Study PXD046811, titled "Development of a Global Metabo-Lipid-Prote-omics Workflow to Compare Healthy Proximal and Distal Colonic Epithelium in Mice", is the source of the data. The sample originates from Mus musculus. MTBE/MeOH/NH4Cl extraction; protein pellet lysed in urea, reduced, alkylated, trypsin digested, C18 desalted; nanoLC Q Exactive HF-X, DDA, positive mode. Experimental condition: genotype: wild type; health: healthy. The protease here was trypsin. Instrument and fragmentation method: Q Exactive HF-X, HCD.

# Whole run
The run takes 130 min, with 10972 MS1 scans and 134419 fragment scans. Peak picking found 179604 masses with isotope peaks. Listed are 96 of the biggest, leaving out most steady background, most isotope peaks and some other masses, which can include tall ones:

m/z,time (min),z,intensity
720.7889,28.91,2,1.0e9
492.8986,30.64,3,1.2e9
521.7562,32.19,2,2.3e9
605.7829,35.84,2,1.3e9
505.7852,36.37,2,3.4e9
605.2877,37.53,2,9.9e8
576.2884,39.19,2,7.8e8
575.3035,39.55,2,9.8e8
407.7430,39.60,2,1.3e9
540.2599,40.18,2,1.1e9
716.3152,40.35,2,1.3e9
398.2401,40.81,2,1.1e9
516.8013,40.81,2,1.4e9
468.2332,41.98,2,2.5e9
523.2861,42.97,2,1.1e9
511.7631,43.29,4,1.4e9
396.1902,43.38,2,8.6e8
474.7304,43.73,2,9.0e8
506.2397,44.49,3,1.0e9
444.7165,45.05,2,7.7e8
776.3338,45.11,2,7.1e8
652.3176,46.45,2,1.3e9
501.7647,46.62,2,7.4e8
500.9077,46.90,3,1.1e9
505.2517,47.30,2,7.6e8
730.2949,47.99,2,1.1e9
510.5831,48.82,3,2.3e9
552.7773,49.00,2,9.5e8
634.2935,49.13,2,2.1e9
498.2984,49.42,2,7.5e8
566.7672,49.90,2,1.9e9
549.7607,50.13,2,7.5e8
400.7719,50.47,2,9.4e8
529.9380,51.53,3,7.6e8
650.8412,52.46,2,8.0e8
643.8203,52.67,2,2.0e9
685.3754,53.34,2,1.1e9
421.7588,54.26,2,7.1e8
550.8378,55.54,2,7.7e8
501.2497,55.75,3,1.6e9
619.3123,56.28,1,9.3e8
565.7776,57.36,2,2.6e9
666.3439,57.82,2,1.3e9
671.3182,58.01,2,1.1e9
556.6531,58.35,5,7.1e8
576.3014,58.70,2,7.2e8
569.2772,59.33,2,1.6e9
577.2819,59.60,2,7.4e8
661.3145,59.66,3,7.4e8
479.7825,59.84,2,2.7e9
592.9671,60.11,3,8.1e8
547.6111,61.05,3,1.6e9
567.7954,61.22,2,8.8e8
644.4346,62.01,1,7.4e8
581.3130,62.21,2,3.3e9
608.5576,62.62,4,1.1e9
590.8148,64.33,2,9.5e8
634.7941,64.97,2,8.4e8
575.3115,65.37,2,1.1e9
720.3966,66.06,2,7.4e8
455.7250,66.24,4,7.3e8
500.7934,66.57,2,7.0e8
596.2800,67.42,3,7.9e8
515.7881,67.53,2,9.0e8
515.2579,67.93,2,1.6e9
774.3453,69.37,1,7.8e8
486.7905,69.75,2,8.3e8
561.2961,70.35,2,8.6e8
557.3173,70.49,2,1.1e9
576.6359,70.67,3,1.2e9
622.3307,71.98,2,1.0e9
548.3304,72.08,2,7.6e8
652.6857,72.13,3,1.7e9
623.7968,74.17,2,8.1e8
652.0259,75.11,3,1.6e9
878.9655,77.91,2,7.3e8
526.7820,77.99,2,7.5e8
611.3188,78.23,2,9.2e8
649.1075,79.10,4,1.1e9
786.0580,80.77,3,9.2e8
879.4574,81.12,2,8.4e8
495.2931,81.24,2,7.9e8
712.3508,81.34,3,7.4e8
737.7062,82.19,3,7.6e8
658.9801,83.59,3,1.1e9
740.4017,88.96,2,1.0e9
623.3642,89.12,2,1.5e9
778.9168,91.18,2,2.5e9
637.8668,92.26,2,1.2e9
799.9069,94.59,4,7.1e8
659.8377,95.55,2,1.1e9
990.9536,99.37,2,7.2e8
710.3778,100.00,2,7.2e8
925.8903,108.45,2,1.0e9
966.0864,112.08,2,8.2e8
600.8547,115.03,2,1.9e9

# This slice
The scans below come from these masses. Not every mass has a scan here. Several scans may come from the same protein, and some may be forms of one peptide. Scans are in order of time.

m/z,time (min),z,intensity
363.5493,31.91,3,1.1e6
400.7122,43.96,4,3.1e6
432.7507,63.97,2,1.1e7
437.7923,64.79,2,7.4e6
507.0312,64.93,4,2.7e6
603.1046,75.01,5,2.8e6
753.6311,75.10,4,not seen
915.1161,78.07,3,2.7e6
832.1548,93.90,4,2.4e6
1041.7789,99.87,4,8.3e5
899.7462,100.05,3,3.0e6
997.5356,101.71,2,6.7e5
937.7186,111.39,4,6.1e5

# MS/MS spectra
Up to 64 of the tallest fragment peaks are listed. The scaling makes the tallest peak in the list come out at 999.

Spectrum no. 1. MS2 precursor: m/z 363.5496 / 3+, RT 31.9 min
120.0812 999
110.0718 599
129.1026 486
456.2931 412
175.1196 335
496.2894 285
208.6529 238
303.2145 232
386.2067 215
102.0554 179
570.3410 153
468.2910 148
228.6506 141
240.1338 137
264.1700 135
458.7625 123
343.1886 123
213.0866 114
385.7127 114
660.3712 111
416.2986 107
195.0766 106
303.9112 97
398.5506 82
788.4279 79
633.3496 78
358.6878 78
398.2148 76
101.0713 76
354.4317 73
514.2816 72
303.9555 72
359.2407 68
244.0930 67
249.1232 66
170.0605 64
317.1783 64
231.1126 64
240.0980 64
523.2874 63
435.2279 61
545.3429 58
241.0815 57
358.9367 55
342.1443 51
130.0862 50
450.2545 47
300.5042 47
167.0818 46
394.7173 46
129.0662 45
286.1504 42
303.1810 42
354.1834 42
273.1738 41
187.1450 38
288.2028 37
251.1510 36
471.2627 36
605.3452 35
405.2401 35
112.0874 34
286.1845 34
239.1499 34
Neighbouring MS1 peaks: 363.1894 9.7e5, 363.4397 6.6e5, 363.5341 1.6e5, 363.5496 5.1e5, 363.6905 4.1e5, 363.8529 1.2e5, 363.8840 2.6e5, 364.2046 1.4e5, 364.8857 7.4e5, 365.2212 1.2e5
Candidate: REPIHPALR
Conf.: very high
Runners-up: none
Source protein: Single Ig IL-1-related receptor (Sigirr, Q9JLZ8)
Peak assignments: 110.0718 is H immonium; 456.2931 is y4; 175.1196 is y1; 496.2894 is b4; 102.0554 is E immonium; 468.2910 is a4; 228.6506 is y4++; 240.1338 is b4-NH3++; 633.3496 is b5; 359.2407 is y3; 317.1783 is b5++; 286.1504 is b2; 288.2028 is y2; 112.0874 is R-NH3 immonium
Probably mixed in: QEFEKQDELKR (4+), giving 303.2145 is y2; 416.2986 is y3; 545.3429 is y4; 660.3712 is y5; 788.4279 is y6

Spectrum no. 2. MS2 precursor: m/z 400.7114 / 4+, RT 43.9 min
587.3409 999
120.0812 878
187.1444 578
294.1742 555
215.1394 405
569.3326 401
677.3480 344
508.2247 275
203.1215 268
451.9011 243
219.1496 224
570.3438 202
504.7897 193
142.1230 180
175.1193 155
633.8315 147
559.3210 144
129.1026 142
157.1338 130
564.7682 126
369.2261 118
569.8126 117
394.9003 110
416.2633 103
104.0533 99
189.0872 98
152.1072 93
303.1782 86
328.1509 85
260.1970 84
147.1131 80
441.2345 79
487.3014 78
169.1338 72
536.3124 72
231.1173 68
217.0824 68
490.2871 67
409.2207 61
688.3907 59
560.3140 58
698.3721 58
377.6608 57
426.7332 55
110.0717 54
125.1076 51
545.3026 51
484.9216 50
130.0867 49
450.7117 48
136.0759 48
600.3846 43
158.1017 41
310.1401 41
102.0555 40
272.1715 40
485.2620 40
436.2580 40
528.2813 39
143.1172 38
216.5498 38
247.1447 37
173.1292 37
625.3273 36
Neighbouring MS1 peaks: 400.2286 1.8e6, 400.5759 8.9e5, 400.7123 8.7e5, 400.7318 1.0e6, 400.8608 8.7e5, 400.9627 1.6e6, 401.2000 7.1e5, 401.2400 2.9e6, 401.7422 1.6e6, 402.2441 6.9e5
Candidate: FVSEEHRDLALQR
Conf.: very high
Runners-up: none
Source protein: Epithelial splicing regulatory protein 1 (Esrp1, Q3US41)
Peak assignments: 120.0812 is F immonium; 677.3480 is y11++; 451.9011 is y11+++; 219.1496 is a2; 504.7897 is y8++; 175.1193 is y1; 633.8315 is y10++; 416.2633 is y3; 303.1782 is y2; 487.3014 is y4; 110.0717 is H immonium; 484.9216 is y12+++; 600.3846 is y5; 102.0555 is E immonium; 436.2580 is y7++; 247.1447 is b2

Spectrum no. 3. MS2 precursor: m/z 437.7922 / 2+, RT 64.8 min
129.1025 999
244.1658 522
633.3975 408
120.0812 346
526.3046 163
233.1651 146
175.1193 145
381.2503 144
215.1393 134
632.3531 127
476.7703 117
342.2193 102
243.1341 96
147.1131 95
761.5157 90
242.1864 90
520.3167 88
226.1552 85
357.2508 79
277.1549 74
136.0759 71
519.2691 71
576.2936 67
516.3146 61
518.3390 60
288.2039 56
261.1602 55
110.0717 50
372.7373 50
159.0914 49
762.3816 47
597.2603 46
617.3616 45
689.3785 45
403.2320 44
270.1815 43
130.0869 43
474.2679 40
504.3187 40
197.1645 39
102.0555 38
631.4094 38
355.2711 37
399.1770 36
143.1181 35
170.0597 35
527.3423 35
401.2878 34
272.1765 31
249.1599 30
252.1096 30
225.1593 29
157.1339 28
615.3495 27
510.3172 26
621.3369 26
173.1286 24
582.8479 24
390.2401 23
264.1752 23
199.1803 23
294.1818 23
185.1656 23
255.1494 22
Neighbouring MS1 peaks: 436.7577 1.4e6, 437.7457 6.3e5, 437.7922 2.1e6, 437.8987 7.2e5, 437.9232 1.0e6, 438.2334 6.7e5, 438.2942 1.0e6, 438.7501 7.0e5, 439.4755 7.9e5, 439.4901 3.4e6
Candidate: LKLYLPK
Conf.: very high
Runners-up: none
Source protein: Staphylococcal nuclease domain-containing protein 1 (Snd1, Q78PY7)
Peak assignments: 129.1025 is y1-H2O; 244.1658 is y2; 633.3975 is y5; 381.2503 is y6++; 147.1131 is y1; 242.1864 is b2; 520.3167 is y4; 226.1552 is y2-H2O; 357.2508 is y3; 136.0759 is Y immonium; 518.3390 is b4; 372.7373 is y6-NH3++; 130.0869 is y1-NH3; 355.2711 is b3; 225.1593 is b2-NH3; 390.2401 is internal LYL

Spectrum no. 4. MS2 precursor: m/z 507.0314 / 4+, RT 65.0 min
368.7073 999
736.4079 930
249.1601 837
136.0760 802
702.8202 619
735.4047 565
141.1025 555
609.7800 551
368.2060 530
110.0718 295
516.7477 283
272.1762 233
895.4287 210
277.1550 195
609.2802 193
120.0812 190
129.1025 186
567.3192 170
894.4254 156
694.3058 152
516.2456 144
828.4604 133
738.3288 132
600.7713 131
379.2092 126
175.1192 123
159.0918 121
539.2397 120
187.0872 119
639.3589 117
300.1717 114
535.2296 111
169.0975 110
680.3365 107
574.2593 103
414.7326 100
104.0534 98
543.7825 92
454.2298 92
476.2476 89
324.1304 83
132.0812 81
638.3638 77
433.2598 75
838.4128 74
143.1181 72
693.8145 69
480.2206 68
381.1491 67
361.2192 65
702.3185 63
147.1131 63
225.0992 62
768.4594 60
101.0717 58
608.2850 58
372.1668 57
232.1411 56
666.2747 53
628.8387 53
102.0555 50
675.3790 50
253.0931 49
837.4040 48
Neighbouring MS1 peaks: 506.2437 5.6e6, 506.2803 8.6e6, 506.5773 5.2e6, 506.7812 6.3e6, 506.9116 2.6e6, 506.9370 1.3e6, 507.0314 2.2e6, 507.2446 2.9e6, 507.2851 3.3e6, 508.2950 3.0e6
Candidate: LKTSPIEGLSGNPADLEKR
Conf.: low
Runners-up: none
Source protein: Plasma membrane calcium-transporting ATPase 4 (Atp2b4, Q6Q477), if the peptide is right
Peak assignments: 828.4604 is y7; 175.1192 is y1; 414.7326 is y7++; 543.7825 is y10++; 628.8387 is y12++; 102.0555 is E immonium
Probably mixed in: LWADHGVQAC(+57.02)FGR (3+), giving 232.1411 is y2; 300.1717 is b2; 379.2092 is y3; 539.2397 is y4; 837.4040 is y7; 894.4254 is y8

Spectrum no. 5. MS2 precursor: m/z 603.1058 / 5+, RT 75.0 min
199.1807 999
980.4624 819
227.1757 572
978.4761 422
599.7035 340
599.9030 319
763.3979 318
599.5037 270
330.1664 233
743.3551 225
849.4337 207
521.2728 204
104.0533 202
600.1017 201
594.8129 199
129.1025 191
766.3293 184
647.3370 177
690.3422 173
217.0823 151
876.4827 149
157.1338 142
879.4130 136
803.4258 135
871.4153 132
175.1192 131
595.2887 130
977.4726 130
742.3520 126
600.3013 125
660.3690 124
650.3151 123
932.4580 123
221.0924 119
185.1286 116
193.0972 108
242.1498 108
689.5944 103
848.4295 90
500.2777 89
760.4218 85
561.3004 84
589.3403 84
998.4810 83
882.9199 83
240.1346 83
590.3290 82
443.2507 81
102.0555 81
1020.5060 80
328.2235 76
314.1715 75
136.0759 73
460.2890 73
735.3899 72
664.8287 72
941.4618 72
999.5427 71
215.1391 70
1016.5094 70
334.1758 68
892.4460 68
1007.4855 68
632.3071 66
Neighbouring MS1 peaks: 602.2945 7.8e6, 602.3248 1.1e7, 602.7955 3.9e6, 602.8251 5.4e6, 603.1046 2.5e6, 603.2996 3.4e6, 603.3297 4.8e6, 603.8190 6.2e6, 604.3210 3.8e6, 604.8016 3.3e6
Candidate: EKVWAHYEERPVEEVMPVLEEKER
Conf.: high
Runners-up: none
Source protein: Staphylococcal nuclease domain-containing protein 1 (Snd1, Q78PY7)
Peak assignments: 599.7035 is prec-NH3^5; 599.9030 is prec-NH3^5 iso1; 599.5037 is prec-H2O^5; 104.0533 is M immonium; 600.1017 is prec-NH3^5 iso2; 690.3422 is y5; 803.4258 is y6; 175.1192 is y1; 600.3013 is prec-NH3^5 iso3; 932.4580 is b15-H2O++; 500.2777 is y8++; 561.3004 is y4; 882.9199 is b14-H2O++; 240.1346 is b2-H2O; 102.0555 is a1; 136.0759 is Y immonium; 664.8287 is b10++; 941.4618 is b15++; 999.5427 is y8
Probably mixed in: AIEMLGGELGSK (2+), giving 185.1286 is b2; 314.1715 is b3; 647.3370 is y7; 760.4218 is y8; 1020.5060 is y10

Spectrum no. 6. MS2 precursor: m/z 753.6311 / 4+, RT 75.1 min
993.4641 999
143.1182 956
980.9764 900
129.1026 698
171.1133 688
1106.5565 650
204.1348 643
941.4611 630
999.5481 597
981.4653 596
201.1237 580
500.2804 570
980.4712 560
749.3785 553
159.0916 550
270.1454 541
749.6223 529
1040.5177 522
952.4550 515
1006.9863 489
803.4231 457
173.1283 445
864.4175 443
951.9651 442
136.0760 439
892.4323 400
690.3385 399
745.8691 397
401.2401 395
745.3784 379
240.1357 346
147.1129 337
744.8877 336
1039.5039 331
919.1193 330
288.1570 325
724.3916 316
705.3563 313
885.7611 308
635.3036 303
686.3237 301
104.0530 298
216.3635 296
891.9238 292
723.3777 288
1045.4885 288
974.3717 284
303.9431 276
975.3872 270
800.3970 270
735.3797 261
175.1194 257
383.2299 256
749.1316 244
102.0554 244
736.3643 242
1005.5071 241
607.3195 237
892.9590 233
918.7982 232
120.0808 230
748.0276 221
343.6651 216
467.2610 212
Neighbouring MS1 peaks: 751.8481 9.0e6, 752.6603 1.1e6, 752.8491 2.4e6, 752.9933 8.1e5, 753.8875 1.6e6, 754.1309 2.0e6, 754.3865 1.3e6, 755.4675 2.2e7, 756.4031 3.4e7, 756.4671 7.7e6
The same neutral mass as scan 5, at another charge and at about the same time. Shared peaks include that scan's b15++, y1, y5, y6, y8 and y8++.
Candidate: EKVWAHYEERPVEEVMPVLEEKER
Conf.: high
Runners-up: none
Source protein: Staphylococcal nuclease domain-containing protein 1 (Snd1, Q78PY7)
Peak assignments: 941.4611 is b15++; 999.5481 is y8; 500.2804 is y8++; 749.3785 is prec-NH3++++; 159.0916 is W immonium; 1040.5177 is y17-H2O++; 1006.9863 is b16++; 803.4231 is y6; 136.0760 is Y immonium; 892.4323 is b14++ iso1; 690.3385 is y5; 240.1357 is b2-H2O; 885.7611 is y21+++; 104.0530 is M immonium; 891.9238 is b14++; 735.3797 is y12-H2O++; 175.1194 is y1; 749.1316 is prec-H2O++++; 102.0554 is a1; 918.7982 is y22+++
Probably mixed in: ISSLLEEQFQQGK (2+), giving 147.1129 is y1; 201.1237 is b2; 204.1348 is y2; 288.1570 is b3; 401.2401 is b4; 607.3195 is y5; 864.4175 is y7; 993.4641 is y8; 1106.5565 is y9

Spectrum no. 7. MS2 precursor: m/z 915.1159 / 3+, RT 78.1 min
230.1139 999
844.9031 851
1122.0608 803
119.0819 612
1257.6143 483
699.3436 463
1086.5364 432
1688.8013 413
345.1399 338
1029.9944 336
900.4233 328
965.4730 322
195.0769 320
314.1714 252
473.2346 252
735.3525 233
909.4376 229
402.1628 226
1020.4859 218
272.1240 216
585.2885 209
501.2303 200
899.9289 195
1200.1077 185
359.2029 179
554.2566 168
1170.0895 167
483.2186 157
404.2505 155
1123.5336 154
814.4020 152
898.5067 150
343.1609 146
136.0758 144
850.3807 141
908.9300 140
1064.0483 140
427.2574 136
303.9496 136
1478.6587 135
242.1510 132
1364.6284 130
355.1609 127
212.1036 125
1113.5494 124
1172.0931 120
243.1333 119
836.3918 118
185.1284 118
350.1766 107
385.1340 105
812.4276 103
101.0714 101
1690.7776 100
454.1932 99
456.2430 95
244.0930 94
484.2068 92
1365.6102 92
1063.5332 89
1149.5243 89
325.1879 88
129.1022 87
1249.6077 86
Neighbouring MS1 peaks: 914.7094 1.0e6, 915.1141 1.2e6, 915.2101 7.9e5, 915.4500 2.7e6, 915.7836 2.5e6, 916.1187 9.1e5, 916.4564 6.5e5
Candidate: TQDGVALEIQPLNSQEGLDSEDKEK
Conf.: very high
Runners-up: none
Source protein: Plasma membrane calcium-transporting ATPase 4 (Atp2b4, Q6Q477)
Peak assignments: 230.1139 is b2; 844.9031 is y15++; 1122.0608 is y20++; 1257.6143 is y23++; 1086.5364 is y19++; 1688.8013 is y15; 345.1399 is b3; 1029.9944 is y18++; 900.4233 is y16-NH3++; 965.4730 is y17++; 314.1714 is internal ALE; 473.2346 is y8-H2O++; 735.3525 is y6; 909.4376 is prec-NH3+++; 402.1628 is b4; 1020.4859 is y9; 272.1240 is internal DGV; 501.2303 is b5; 899.9289 is y16-H2O++; 1200.1077 is y22++; 554.2566 is b6-H2O; 483.2186 is b5-H2O; 404.2505 is y3; 814.4020 is b8; 343.1609 is internal DGVA; 850.3807 is y7; 908.9300 is y16++; 427.2574 is internal ALEI; 1478.6587 is y13; 242.1510 is internal IQ; 1364.6284 is y12; 212.1036 is b2-H2O; 1113.5494 is y20-NH3++; 243.1333 is internal LE; 836.3918 is y15-NH3++; 185.1284 is internal AL; 385.1340 is b4-NH3; 101.0714 is Q immonium; 244.0930 is internal QD; 484.2068 is b5-NH3; 1149.5243 is y10; 325.1879 is internal PLN; 129.1022 is y1-H2O

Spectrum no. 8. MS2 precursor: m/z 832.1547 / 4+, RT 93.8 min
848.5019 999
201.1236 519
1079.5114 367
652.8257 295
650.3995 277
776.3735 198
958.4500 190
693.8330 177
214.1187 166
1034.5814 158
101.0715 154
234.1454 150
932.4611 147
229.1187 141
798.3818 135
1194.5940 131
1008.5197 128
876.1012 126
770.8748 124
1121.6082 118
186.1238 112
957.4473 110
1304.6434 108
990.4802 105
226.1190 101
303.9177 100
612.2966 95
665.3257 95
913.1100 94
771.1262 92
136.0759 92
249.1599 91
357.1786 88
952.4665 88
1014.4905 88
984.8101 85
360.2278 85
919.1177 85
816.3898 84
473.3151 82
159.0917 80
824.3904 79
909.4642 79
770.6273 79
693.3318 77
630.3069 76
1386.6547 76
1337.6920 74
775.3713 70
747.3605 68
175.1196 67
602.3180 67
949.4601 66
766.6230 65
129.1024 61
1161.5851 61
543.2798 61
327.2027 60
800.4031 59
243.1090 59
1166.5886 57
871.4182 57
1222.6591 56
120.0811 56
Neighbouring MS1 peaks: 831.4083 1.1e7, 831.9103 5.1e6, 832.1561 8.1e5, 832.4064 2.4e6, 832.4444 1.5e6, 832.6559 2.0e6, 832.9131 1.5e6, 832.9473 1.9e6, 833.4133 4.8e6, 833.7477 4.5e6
Candidate: DIQNTQC(+57.02)LLNVEHLSASC(+57.02)PHVTLQFADSK
Conf.: high
Runners-up: none
Source protein: Staphylococcal nuclease domain-containing protein 1 (Snd1, Q78PY7)
Peak assignments: 201.1236 is a2; 101.0715 is Q immonium; 234.1454 is y2; 229.1187 is b2; 1008.5197 is y9; 876.1012 is y23+++; 1304.6434 is y23-H2O++; 990.4802 is y26+++; 357.1786 is b3; 952.4665 is y25+++; 824.3904 is y15++; 909.4642 is y8; 693.3318 is y12-NH3++; 747.3605 is y20+++; 949.4601 is y17++; 129.1024 is y1-H2O; 120.0811 is F immonium
Probably mixed in: NVLDTSWPTPPPALR (2+), giving 175.1196 is y1; 214.1187 is b2; 327.2027 is b3; 543.2798 is b5; 630.3069 is b6; 650.3995 is y6; 816.3898 is b7; 848.5019 is y8; 1014.4905 is b9; 1034.5814 is y9; 1121.6082 is y10; 1222.6591 is y11; 1337.6920 is y12

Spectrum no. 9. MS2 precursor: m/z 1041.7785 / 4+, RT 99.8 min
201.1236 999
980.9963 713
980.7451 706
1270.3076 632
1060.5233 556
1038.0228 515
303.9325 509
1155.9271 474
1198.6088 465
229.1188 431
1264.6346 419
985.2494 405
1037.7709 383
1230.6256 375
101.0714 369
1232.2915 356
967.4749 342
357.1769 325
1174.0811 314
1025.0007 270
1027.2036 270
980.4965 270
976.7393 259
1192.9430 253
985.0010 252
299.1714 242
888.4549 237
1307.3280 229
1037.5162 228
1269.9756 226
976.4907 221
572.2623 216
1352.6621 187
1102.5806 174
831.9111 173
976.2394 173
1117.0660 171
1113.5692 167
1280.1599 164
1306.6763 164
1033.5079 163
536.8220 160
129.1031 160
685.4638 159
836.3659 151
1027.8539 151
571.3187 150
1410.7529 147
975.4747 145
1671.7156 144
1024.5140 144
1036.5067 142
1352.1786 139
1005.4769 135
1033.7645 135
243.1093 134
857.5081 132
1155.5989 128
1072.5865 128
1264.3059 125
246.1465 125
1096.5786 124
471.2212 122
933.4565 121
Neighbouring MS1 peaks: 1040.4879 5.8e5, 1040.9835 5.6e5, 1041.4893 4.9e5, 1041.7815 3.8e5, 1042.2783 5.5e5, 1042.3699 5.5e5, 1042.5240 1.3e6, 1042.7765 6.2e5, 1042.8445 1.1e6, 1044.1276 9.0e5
Relative to scan 8, the neutral mass is about 838.50 Da heavier. The peaks in common include scan 8's b2 and b3. Shifted by that mass, divided by the ion's charge: that scan's y23+++ to 1155.5989 (y32+++ here), y26+++ to 1269.9756 (y35+++ here).
Candidate: DIQNTQC(+57.02)LLNVEHLSASC(+57.02)PHVTLQFADSKGDVGLGLVK
Conf.: low
Runners-up: none
Source protein: Staphylococcal nuclease domain-containing protein 1 (Snd1, Q78PY7), if the peptide is right
Peak assignments: 201.1236 is a2; 1270.3076 is y35+++ iso1; 1038.0228 is prec-NH3++++ iso2; 1155.9271 is y32+++ iso1; 229.1188 is b2; 1037.7709 is prec-NH3++++ iso1; 101.0714 is Q immonium; 357.1769 is b3; 1037.5162 is prec-NH3++++; 1269.9756 is y35+++; 572.2623 is b5; 536.8220 is y11++; 129.1031 is y1-H2O; 685.4638 is y7; 857.5081 is y9; 1155.5989 is y32+++; 471.2212 is b4

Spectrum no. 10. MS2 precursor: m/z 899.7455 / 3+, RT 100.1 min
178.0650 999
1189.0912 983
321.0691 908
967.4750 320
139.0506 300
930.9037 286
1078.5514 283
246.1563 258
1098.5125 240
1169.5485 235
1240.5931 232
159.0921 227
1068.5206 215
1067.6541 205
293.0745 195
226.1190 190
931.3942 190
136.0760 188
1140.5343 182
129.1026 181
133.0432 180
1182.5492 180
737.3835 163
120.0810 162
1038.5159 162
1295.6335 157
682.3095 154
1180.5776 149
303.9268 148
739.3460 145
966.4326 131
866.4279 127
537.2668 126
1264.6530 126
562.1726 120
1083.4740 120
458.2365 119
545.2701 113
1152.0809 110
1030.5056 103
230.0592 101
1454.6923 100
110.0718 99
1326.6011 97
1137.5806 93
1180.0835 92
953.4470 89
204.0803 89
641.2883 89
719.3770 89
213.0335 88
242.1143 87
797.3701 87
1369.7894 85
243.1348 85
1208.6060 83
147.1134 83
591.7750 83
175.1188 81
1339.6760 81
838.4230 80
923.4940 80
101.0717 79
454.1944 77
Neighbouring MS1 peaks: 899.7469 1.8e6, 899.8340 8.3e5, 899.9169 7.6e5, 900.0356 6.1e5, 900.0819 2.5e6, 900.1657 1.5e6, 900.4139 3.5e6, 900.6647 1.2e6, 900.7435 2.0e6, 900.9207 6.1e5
Candidate: C(+57.02)C(+57.02)PGSPDIDKLDVAAMTESLNFEK
Conf.: very high
Runners-up: none
Source protein: Epithelial splicing regulatory protein 1 (Esrp1, Q3US41)
Peak assignments: 1189.0912 is y22++; 321.0691 is b2; 967.4750 is y8; 1098.5125 is y9; 1169.5485 is y10; 1240.5931 is y11; 1068.5206 is y19++; 293.0745 is a2; 129.1026 is y1-H2O; 133.0432 is a1; 737.3835 is y6; 120.0810 is F immonium; 1180.5776 is y22-NH3++; 866.4279 is y7; 537.2668 is y4; 562.1726 is b5; 1454.6923 is y13; 1180.0835 is y22-H2O++; 719.3770 is y6-H2O; 242.1143 is internal PGS; 147.1134 is y1; 1339.6760 is y12; 454.1944 is internal PGSPD
Probably mixed in: FLSEHPGGEEVLLEQAGADATESFEDVGHSPDAR (4+), giving 175.1188 is y1; 246.1563 is y2; 458.2365 is y4; 545.2701 is y5; 739.3460 is y7; 838.4230 is y8; 953.4470 is y9; 1083.4740 is b10; 1182.5492 is b11; 1295.6335 is b12

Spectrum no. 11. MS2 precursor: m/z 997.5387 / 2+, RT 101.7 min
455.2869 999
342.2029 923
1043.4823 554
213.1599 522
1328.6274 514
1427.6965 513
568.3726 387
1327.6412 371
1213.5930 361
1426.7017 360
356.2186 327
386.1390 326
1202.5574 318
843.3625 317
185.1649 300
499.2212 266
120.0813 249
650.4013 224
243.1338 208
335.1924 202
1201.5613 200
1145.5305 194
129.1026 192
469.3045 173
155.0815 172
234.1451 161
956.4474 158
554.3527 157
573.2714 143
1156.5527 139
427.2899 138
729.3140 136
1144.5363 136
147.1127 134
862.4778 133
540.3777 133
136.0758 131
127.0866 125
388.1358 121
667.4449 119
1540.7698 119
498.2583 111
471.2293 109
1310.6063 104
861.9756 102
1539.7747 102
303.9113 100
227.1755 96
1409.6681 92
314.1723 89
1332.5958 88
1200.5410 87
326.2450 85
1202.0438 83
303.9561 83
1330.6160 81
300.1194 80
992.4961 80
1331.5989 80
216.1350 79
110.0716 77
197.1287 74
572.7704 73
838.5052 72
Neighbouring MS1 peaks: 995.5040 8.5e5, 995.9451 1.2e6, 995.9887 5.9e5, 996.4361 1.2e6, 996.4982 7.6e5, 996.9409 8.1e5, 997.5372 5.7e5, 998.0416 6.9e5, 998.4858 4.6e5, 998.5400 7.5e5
Candidate: VLELIVNGISINC(+57.02)AYTSK
Conf.: very high
Runners-up: none
Source protein: Plasma membrane calcium-transporting ATPase 4 (Atp2b4, Q6Q477)
Peak assignments: 455.2869 is b4; 342.2029 is b3; 1043.4823 is y9; 213.1599 is b2; 1427.6965 is y13 iso1; 568.3726 is b5; 1327.6412 is y12; 1213.5930 is y11; 1426.7017 is y13; 356.2186 is internal LEL; 843.3625 is y7; 185.1649 is a2; 243.1338 is internal LE; 335.1924 is y3; 129.1026 is y1-H2O; 469.3045 is internal LELI; 234.1451 is y2; 956.4474 is y8; 1156.5527 is y10; 427.2899 is a4; 729.3140 is y6; 147.1127 is y1; 540.3777 is a5; 136.0758 is Y immonium; 667.4449 is b6; 1540.7698 is y14 iso1; 498.2583 is y4; 1310.6063 is y12-NH3; 1539.7747 is y14; 227.1755 is internal LI; 1409.6681 is y13-NH3; 326.2450 is internal LIV; 216.1350 is y2-H2O; 838.5052 is b8

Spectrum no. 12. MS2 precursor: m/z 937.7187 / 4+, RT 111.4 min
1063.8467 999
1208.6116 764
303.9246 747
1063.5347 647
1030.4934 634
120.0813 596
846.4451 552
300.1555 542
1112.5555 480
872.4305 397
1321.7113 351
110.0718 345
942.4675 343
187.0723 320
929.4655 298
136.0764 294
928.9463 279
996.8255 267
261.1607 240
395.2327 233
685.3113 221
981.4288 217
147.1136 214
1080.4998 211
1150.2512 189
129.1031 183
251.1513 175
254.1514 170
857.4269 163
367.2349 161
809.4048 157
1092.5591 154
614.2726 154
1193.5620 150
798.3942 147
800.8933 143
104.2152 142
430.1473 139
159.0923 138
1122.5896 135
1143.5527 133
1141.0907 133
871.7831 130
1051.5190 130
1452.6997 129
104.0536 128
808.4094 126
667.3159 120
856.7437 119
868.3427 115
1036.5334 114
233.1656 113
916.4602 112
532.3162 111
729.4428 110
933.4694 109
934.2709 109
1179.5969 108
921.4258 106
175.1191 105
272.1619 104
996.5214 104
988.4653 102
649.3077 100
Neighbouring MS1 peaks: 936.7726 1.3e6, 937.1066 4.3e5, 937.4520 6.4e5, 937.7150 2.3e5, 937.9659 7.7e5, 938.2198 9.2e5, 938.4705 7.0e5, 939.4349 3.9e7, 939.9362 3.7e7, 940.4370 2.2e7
Candidate: EGILFVTYPDGRPTGDAFVLFAC(+57.02)EEYAQNALRK
Conf.: high
Runners-up: none
Source protein: Epithelial splicing regulatory protein 1 (Esrp1, Q3US41)
Peak assignments: 1063.5347 is y28+++; 1030.4934 is y27+++; 120.0813 is F immonium; 300.1555 is b3; 1112.5555 is y29+++; 942.4675 is y25+++; 187.0723 is b2; 136.0764 is Y immonium; 996.8255 is y26+++; 395.2327 is b4-H2O; 147.1136 is y1; 1150.2512 is y30+++; 129.1031 is y1-H2O; 1092.5591 is y19-H2O++; 1143.5527 is y20-NH3++; 871.7831 is y23+++; 1452.6997 is y12; 729.4428 is y6; 933.4694 is prec-NH3++++; 272.1619 is a3

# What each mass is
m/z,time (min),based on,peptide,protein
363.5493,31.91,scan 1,REPIHPALR,Sigirr
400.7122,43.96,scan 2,FVSEEHRDLALQR,Esrp1
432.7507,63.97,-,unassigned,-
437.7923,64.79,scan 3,LKLYLPK,Snd1
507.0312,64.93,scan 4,LKTSPIEGLSGNPADLEKR (uncertain),"Atp2b4, if the peptide is right"
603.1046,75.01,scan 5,EKVWAHYEERPVEEVMPVLEEKER,Snd1
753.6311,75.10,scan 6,EKVWAHYEERPVEEVMPVLEEKER,Snd1
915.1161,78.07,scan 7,TQDGVALEIQPLNSQEGLDSEDKEK,Atp2b4
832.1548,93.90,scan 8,DIQNTQC(+57.02)LLNVEHLSASC(+57.02)PHVTLQFADSK,Snd1
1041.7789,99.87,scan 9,DIQNTQC(+57.02)LLNVEHLSASC(+57.02)PHVTLQFADSKGDVGLGLVK (uncertain),"Snd1, if the peptide is right"
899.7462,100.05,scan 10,C(+57.02)C(+57.02)PGSPDIDKLDVAAMTESLNFEK,Esrp1
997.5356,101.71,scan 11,VLELIVNGISINC(+57.02)AYTSK,Atp2b4
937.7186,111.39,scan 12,EGILFVTYPDGRPTGDAFVLFAC(+57.02)EEYAQNALRK,Esrp1

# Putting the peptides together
- Scans 2, 10 and 12: 3 peptides of Epithelial splicing regulatory protein 1 (Esrp1, Q3US41). These scans cover residues 146-169, 272-284 and 356-388 of its 680 residues.
- Scans 3, 5, 6 and 8: 3 peptides of Staphylococcal nuclease domain-containing protein 1 (Snd1, Q78PY7). These scans cover residues 540-546, 655-678 and 820-848 of its 910 residues. Scan 9 may belong here too.
- Scans 7 and 11: 2 peptides of Plasma membrane calcium-transporting ATPase 4 (Atp2b4, Q6Q477). These scans cover residues 316-340 and 501-518 of its 1205 residues. Scan 4 may belong here too.